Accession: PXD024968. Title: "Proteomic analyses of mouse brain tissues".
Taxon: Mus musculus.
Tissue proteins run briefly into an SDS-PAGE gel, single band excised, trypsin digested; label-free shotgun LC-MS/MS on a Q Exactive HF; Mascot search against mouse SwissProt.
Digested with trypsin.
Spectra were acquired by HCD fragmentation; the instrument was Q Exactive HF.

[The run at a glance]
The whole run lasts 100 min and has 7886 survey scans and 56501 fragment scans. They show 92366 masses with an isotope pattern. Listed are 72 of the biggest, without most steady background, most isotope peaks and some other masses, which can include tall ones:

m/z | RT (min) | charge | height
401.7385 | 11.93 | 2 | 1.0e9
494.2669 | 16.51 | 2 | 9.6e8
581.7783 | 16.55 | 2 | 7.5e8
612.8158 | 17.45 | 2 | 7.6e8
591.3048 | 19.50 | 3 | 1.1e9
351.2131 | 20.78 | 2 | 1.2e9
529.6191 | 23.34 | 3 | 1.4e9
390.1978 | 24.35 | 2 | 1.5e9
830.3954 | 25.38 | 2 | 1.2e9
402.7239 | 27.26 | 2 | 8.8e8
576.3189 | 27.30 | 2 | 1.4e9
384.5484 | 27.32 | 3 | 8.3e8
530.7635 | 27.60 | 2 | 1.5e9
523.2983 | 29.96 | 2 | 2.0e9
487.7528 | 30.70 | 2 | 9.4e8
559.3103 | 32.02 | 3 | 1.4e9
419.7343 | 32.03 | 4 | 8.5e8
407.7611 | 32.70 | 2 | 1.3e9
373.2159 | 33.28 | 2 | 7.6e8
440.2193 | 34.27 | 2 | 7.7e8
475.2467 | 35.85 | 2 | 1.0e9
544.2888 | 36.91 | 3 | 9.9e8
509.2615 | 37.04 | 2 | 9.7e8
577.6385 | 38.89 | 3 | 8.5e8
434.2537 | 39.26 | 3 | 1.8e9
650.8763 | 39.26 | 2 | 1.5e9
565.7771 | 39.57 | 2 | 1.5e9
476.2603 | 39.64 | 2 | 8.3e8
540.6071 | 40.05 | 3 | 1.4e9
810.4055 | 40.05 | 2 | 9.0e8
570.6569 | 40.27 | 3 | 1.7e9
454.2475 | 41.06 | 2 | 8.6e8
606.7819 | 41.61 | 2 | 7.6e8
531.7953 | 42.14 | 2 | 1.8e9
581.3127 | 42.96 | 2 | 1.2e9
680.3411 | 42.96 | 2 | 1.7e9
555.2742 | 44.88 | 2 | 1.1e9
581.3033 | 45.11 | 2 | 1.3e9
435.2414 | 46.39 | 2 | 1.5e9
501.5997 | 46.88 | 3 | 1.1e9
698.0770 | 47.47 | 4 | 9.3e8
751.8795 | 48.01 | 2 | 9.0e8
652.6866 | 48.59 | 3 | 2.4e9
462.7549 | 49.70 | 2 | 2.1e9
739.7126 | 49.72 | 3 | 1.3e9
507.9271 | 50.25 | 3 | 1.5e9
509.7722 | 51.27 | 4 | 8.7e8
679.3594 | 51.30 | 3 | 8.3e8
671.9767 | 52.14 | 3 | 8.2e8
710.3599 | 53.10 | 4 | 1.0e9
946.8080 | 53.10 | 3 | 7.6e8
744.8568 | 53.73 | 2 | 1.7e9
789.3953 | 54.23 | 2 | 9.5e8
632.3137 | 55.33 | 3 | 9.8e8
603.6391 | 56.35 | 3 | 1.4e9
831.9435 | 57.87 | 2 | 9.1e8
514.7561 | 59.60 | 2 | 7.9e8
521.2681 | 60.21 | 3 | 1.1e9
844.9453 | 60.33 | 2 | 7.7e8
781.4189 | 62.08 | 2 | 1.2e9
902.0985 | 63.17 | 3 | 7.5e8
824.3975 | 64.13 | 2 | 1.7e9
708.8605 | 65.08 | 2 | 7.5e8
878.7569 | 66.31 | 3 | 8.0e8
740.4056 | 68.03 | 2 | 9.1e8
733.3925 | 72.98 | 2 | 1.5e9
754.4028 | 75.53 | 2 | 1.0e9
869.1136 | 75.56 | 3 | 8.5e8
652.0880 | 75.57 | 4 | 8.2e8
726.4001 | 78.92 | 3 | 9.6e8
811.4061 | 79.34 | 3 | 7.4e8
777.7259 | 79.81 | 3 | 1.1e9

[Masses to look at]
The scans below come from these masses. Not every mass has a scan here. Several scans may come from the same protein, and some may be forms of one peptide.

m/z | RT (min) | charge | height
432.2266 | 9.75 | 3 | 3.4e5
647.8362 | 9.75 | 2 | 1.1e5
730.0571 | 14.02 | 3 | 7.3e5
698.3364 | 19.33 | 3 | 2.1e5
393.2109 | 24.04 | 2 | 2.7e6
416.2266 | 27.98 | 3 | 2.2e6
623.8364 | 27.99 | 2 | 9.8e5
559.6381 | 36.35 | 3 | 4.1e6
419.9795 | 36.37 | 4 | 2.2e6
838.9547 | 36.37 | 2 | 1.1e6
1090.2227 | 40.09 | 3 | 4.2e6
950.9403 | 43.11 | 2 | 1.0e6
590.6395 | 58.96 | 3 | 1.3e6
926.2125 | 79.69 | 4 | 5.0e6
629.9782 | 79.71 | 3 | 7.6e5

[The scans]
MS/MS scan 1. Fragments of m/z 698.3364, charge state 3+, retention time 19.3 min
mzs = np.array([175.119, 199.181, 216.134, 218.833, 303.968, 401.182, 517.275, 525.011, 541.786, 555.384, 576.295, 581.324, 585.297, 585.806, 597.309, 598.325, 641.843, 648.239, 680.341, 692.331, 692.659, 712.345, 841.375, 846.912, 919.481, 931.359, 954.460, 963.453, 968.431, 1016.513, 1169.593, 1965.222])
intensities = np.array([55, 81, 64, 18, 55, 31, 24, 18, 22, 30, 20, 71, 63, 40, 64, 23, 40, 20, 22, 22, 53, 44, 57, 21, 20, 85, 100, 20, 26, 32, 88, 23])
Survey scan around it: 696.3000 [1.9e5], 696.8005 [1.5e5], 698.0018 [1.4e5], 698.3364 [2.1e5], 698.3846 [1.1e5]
Fragment matches: 175.119 -> y_1 +R | 517.275 -> y_8^2+ | 581.324 -> y_9^2+ +K | 968.431 -> y_16^2+ | 401.182 -> b_3 +RED | 648.239 -> b_5 +C(+57.02)S | 931.359 -> b_8 +PAD | 1016.513 -> y_8-NH3 | 692.331 -> parent-NH3^3+ | 692.659 -> parent-NH3^3+ 13C
Leading candidate: REDC(+57.02)SPADKPYIEEARR with an M+1 precursor
Est. probability: 90%
Protein: Carboxymethylenebutenolidase homolog (Cmbl, Q8R1G2)

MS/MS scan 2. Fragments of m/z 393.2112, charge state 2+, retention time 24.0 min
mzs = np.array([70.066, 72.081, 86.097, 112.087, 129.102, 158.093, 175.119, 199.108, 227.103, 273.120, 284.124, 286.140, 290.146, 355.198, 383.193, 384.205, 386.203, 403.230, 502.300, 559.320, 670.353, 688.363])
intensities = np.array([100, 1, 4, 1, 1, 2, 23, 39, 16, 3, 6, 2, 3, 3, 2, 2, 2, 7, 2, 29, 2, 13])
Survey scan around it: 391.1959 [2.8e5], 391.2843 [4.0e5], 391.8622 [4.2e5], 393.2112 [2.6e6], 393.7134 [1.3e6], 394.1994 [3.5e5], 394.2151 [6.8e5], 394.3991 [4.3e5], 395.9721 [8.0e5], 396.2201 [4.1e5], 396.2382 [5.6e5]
Fragment matches: 175.119 -> y_1 +R | 290.146 -> y_2 +D | 403.230 -> y_3 +L | 286.140 -> b_3 +IGD | 383.193 -> b_4 +P | 158.093 -> y_1-NH3 | 273.120 -> y_2-NH3 | 386.203 -> y_3-NH3 | 355.198 -> a_4 | 384.205 -> parent-H2O^2+ | 70.066 -> P immonium | 86.097 -> L/I immonium | 112.087 -> R-NH3 immonium
Leading candidate: IGDPLDR
Est. probability: 55%

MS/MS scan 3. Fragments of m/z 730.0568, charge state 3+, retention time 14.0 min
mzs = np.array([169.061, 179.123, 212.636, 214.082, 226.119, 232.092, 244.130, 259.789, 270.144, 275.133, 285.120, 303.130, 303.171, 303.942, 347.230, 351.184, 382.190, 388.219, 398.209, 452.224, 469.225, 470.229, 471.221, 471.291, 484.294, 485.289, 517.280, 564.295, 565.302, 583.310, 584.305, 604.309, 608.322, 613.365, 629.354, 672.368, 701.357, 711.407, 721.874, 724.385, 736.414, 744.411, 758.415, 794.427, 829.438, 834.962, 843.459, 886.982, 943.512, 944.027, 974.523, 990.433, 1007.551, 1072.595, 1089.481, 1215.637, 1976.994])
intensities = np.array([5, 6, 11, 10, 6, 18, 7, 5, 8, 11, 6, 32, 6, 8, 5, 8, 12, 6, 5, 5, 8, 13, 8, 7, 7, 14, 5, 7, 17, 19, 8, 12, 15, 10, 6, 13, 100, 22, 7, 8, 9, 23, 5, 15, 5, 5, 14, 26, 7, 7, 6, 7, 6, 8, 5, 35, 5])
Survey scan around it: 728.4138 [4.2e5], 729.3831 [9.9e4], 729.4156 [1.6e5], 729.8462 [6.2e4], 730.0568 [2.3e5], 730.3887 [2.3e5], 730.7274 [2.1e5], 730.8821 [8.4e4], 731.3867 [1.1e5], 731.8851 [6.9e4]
Fragment matches: 517.280 -> y_5 | 604.309 -> y_6 +S | 701.357 -> y_7 +P | 351.184 -> y_7^2+ | 1215.637 -> y_12 | 608.322 -> y_12^2+ | 672.368 -> y_13^2+ +K | 736.414 -> y_14^2+ +K | 843.459 -> y_16^2+ +VD | 886.982 -> y_17^2+ +S | 943.512 -> y_18^2+ +L | 1007.551 -> y_20^2+ +GA | 232.092 -> b_3 +SSG | 303.130 -> b_4 +A | 744.411 -> b_15^2+ | 834.962 -> y_16-NH3^2+ | 214.082 -> b_3-H2O | 285.120 -> b_4-H2O | 398.209 -> b_5-H2O | 584.305 -> b_7-H2O | 275.133 -> a_4 | 724.385 -> parent-NH3^3+ | 244.130 -> internal DK | 471.291 -> internal VDKK
Leading candidate: SSGALSVDKKPTSTKPSSSAPR
Est. probability: 99%
Protein: Microtubule-associated protein 4 (Map4, P27546)

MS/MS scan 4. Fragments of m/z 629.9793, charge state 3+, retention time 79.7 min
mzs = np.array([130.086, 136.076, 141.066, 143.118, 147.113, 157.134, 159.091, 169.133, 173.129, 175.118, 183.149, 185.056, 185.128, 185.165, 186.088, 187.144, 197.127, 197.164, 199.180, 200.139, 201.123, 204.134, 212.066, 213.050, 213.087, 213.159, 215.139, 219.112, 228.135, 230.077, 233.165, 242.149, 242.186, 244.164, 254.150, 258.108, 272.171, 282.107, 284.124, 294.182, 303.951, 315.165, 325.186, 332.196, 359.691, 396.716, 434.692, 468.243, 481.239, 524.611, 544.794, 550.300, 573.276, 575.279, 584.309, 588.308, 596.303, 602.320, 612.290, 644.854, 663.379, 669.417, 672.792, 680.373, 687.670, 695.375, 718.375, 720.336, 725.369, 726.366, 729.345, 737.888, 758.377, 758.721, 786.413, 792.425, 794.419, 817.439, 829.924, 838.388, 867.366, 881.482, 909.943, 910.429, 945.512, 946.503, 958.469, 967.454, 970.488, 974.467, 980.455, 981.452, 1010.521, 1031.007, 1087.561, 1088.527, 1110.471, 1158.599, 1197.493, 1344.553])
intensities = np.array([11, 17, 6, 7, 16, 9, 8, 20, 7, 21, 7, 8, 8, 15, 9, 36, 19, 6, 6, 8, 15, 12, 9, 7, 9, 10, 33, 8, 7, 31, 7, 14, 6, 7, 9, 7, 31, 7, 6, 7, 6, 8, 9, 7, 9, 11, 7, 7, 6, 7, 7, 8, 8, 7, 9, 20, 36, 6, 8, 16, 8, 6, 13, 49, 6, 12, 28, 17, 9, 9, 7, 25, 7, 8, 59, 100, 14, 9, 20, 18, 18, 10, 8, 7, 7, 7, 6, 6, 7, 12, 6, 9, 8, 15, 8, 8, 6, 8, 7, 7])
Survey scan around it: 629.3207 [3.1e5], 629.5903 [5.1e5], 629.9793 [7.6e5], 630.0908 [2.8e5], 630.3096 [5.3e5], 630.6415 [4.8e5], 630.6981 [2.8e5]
Fragment matches: 175.118 -> y_1 +R | 544.794 -> y_8^2+ | 588.308 -> y_9^2+ +S | 644.854 -> y_10^2+ +L | 680.373 -> y_11^2+ +A | 737.888 -> y_12^2+ +D | 786.413 -> y_13^2+ +P | 524.611 -> y_13^3+ | 829.924 -> y_14^2+ +S | 230.077 -> b_2 +DN | 1158.599 -> y_9-NH3 | 212.066 -> b_2-H2O | 213.050 -> b_2-NH3 | 284.124 -> internal PDA | 159.091 -> W immonium
Leading candidate: DNSPDALSSWEELLRR
Est. probability: 99%
Protein: Pre-B-cell leukemia transcription factor-interacting protein 1 (Pbxip1, Q3TVI8)
Likely also present: LAMQEFM(+15.99)ILPVGASSFK (3+, m/z 628.99): 147.113 -> y_1 | 185.128 -> b_2 | 294.182 -> y_2 | 468.243 -> y_4 | 596.303 -> y_6 | 695.375 -> y_7 | 720.336 -> b_6 | 792.425 -> y_8 | 867.366 -> b_7 | 980.455 -> b_8

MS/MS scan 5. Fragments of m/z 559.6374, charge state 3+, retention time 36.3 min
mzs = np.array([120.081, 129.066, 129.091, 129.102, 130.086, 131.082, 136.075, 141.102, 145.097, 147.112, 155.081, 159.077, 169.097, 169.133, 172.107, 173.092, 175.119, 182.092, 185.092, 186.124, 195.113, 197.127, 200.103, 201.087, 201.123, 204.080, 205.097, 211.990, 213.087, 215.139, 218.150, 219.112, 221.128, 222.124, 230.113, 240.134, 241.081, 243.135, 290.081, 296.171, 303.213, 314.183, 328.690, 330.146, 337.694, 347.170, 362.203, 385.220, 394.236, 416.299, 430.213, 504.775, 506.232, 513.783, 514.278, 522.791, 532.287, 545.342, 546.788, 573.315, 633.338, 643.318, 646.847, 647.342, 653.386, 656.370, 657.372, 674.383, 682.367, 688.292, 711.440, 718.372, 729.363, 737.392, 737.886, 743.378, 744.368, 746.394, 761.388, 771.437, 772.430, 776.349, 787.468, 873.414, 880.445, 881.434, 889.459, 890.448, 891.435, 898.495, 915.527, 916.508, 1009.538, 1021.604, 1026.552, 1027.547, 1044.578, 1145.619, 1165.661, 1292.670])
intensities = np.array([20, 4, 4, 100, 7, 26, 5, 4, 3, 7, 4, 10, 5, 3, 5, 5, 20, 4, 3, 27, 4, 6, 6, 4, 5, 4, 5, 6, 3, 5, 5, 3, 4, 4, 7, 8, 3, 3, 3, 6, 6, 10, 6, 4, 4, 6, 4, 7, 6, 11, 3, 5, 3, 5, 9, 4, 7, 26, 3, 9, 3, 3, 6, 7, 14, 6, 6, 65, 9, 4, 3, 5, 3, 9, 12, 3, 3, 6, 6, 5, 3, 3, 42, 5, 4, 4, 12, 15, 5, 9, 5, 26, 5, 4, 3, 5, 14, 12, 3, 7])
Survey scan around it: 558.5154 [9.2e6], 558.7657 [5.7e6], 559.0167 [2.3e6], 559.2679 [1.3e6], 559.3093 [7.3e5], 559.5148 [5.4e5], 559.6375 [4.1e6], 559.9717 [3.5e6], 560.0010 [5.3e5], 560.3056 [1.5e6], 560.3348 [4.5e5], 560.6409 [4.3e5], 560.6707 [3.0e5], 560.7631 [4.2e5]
Fragment matches: 147.112 -> y_1 +K | 674.383 -> y_5 | 337.694 -> y_5^2+ | 787.468 -> y_6 +L | 394.236 -> y_6^2+ | 916.508 -> y_7 +E | 1044.578 -> y_8 +Q | 522.791 -> y_8^2+ | 1145.619 -> y_9 +T | 573.315 -> y_9^2+ | 532.287 -> b_5 | 761.388 -> b_7 +TQ | 129.102 -> y_1-H2O | 130.086 -> y_1-NH3 | 656.370 -> y_5-H2O | 657.372 -> y_5-NH3 | 328.690 -> y_5-H2O^2+ | 898.495 -> y_7-H2O | 1026.552 -> y_8-H2O | 1027.547 -> y_8-NH3 | 513.783 -> y_8-H2O^2+ | 514.278 -> y_8-NH3^2+ | 743.378 -> b_7-H2O | 744.368 -> b_7-NH3 | 873.414 -> b_8-NH3 | 136.075 -> Y immonium
Leading candidate: YPASLTQELQDRKK
Est. probability: 90%
Protein: Protein mono-ADP-ribosyltransferase PARP9 (Parp9, Q8CAS9)

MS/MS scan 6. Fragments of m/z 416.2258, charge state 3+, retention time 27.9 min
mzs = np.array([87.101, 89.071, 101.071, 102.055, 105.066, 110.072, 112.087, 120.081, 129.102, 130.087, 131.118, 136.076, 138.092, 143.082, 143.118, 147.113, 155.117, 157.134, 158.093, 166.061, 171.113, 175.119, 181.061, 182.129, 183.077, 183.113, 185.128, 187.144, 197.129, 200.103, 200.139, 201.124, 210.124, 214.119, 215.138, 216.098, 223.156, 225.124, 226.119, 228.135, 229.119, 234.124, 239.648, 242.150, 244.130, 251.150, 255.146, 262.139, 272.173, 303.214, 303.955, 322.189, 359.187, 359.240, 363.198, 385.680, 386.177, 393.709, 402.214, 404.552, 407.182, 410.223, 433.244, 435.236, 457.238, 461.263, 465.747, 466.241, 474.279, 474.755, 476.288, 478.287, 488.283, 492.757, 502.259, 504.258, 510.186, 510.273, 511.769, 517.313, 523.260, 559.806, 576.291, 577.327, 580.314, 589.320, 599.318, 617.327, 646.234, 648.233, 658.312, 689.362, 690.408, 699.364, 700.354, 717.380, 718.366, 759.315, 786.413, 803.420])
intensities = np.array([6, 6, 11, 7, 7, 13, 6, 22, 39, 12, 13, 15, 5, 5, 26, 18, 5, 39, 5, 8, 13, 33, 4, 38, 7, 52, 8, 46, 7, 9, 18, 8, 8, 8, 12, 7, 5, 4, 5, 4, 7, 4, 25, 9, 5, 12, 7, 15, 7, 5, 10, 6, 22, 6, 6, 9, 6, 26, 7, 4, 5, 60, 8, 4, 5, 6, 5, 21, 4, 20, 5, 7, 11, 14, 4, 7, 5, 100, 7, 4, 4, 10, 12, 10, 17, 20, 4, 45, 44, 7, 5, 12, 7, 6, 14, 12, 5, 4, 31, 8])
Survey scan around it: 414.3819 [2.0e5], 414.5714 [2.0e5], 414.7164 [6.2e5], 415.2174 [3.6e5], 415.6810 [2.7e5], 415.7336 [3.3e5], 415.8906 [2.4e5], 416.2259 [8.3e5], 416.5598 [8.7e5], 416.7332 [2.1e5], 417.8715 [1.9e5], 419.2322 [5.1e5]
Fragment matches: 175.119 -> y_1 +R | 322.189 -> y_2 +F | 478.287 -> y_3 +R | 239.648 -> y_3^2+ | 474.755 -> y_7^2+ | 510.273 -> y_8^2+ +A | 559.806 -> y_9^2+ +V | 228.135 -> b_2 +QV | 158.093 -> y_1-NH3 | 461.263 -> y_3-NH3 | 576.291 -> y_4-NH3 | 803.420 -> y_6-NH3 | 402.214 -> y_6-NH3^2+ | 465.747 -> y_7-H2O^2+ | 466.241 -> y_7-NH3^2+ | 210.124 -> b_2-H2O | 523.260 -> b_5-H2O | 101.071 -> a_1 | 200.139 -> a_2 | 410.223 -> parent-H2O^3+ | 112.087 -> R-NH3 immonium | 120.081 -> F immonium
Leading candidate: QVAQNLDRFR
Est. probability: 99%
Protein: Delta-1-pyrroline-5-carboxylate dehydrogenase, mitochondrial (Aldh4a1, Q8CHT0)

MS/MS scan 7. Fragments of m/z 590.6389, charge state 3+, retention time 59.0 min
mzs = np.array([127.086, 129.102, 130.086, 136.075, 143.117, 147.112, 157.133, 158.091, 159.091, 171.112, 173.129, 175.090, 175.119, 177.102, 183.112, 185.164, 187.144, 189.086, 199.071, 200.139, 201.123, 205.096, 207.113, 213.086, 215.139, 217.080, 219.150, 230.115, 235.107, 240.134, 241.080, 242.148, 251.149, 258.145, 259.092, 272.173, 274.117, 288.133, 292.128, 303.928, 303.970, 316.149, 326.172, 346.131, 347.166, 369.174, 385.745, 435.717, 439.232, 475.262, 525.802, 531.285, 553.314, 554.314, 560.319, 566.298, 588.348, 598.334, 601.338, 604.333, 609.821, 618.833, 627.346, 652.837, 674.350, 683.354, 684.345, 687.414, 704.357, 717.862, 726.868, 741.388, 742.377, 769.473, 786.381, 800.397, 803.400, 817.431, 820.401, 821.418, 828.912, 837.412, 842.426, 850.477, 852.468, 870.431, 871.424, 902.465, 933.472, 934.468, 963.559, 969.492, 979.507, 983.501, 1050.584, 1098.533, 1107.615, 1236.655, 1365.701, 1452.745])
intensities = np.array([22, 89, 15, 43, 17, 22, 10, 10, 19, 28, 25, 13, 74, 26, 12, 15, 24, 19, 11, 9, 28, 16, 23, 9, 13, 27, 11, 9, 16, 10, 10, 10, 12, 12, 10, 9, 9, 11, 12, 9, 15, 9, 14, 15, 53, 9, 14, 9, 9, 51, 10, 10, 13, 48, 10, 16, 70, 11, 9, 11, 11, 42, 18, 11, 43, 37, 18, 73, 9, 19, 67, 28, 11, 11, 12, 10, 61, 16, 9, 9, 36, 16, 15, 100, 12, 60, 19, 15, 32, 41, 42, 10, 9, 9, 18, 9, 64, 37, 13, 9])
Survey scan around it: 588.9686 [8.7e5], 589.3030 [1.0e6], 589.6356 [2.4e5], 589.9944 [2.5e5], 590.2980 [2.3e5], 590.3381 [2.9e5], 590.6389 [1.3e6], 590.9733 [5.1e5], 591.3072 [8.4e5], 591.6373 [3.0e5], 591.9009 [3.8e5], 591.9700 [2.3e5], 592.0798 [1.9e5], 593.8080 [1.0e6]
Fragment matches: 175.119 -> y_1 +R | 347.166 -> y_3 +GD | 475.262 -> y_4 +K | 588.348 -> y_5 +L | 687.414 -> y_6 +V | 850.477 -> y_7 +Y | 963.559 -> y_8 +L | 1050.584 -> y_9 +S | 525.802 -> y_9^2+ | 1107.615 -> y_10 +G | 554.314 -> y_10^2+ | 1236.655 -> y_11 +E | 618.833 -> y_11^2+ | 1365.701 -> y_12 +E | 683.354 -> y_12^2+ | 726.868 -> y_13^2+ +S | 800.397 -> y_14^2+ +F | 828.912 -> y_15^2+ +G | 171.112 -> b_2 +LG | 158.091 -> y_1-NH3 | 609.821 -> y_11-H2O^2+ | 674.350 -> y_12-H2O^2+ | 717.862 -> y_13-H2O^2+ | 820.401 -> y_15-NH3^2+ | 143.117 -> a_2 | 173.129 -> internal SL-CO | 177.102 -> internal GF-CO | 183.112 -> internal SL-H2O | 189.086 -> internal SE-CO | 199.071 -> internal SE-H2O | 201.123 -> internal SL | 205.096 -> internal GF | 207.113 -> internal FS-CO | 217.080 -> internal SE | 235.107 -> internal FS | 240.134 -> internal GSL-H2O | 241.080 -> internal EE-H2O | 258.145 -> internal GSL | 259.092 -> internal EE | 274.117 -> internal GFS-H2O | 292.128 -> internal GFS | 136.075 -> Y immonium
Leading candidate: LGFSEEGSLYVLKGDR
Est. probability: 99%
Protein: Calsequestrin-2 (Casq2, O09161)
Likely also present: VRELENEVENEQKR (3+, m/z 591.30): 627.346 -> b_5 | 741.388 -> b_6 | 803.400 -> y_6 | 870.431 -> b_7 | 902.465 -> y_7 | 969.492 -> b_8

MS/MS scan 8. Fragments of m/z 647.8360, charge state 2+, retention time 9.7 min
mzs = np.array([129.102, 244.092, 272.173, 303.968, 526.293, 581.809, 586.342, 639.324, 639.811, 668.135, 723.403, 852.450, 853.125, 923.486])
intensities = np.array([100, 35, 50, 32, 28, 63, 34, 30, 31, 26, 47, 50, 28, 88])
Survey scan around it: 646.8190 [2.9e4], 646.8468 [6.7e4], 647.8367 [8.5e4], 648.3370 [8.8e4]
Fragment matches: 272.173 -> y_2 +PR | 586.342 -> y_4 +WK | 723.403 -> y_5 +H | 852.450 -> y_6 +E | 923.486 -> y_7 +A | 526.293 -> y_8^2+ +K | 244.092 -> b_2 +DQ | 581.809 -> y_9-NH3^2+ | 639.324 -> parent-NH3^2+
Leading candidate: DQKAEHWKPR
Est. probability: 99%
Protein: Pre-B-cell leukemia transcription factor-interacting protein 1 (Pbxip1, Q3TVI8)

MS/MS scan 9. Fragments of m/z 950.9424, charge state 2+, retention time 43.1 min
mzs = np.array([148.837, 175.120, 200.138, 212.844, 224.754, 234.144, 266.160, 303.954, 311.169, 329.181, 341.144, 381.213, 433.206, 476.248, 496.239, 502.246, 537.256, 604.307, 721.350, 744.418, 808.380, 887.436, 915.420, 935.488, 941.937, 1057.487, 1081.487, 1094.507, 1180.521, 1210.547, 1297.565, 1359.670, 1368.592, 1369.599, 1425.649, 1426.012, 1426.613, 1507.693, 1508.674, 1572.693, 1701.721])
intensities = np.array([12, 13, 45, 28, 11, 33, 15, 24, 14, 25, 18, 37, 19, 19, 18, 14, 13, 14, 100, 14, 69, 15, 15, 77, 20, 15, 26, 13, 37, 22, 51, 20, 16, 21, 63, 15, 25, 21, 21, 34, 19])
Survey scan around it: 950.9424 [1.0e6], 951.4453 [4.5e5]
Fragment matches: 234.144 -> y_2 +SK | 381.213 -> y_3 +F | 496.239 -> y_4 +D | 721.350 -> y_6 +PQ | 808.380 -> y_7 +S | 1081.487 -> y_9 +C(+57.02)I | 1210.547 -> y_10 +E | 1297.565 -> y_11 +S | 1368.592 -> y_12 +A | 1572.693 -> y_14 +FG | 1701.721 -> y_15 +E | 915.420 -> y_16^2+ +K | 200.138 -> b_2 +AK | 329.181 -> b_3 +E | 476.248 -> b_4 +F | 604.307 -> b_6 +GA | 1180.521 -> b_11 | 311.169 -> b_3-H2O | 941.937 -> parent-H2O^2+ | 341.144 -> internal PQD | 1369.599 -> y_12 13C
Leading candidate: AKEFGASEC(+57.02)ISPQDFSK
Est. probability: 99%
Protein: Alcohol dehydrogenase class-3 (Adh5, P28474)

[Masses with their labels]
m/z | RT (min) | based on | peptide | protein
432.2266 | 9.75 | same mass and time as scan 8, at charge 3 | DQKAEHWKPR | Pbxip1
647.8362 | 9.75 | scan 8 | DQKAEHWKPR | Pbxip1
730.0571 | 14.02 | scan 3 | SSGALSVDKKPTSTKPSSSAPR | Map4
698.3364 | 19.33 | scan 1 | REDC(+57.02)SPADKPYIEEARR with an M+1 precursor | Cmbl
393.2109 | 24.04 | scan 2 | IGDPLDR (uncertain) | -
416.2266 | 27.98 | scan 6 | QVAQNLDRFR | Aldh4a1
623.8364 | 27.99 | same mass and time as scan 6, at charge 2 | QVAQNLDRFR | Aldh4a1
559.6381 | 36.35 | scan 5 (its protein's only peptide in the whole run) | YPASLTQELQDRKK | Parp9 (rests on one peptide)
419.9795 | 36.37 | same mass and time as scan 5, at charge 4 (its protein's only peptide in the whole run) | YPASLTQELQDRKK | Parp9 (rests on one peptide)
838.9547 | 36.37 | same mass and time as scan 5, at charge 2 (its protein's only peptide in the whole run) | YPASLTQELQDRKK | Parp9 (rests on one peptide)
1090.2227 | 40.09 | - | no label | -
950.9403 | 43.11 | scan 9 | AKEFGASEC(+57.02)ISPQDFSK | Adh5
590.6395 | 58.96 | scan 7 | LGFSEEGSLYVLKGDR | Casq2
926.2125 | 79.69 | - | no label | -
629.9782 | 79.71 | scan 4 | DNSPDALSSWEELLRR | Pbxip1

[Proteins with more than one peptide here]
- Scans 4 and 8: 2 peptides of Pre-B-cell leukemia transcription factor-interacting protein 1 (Pbxip1, Q3TVI8). These scans cover residues 485-494 and 561-576 of its 727 residues.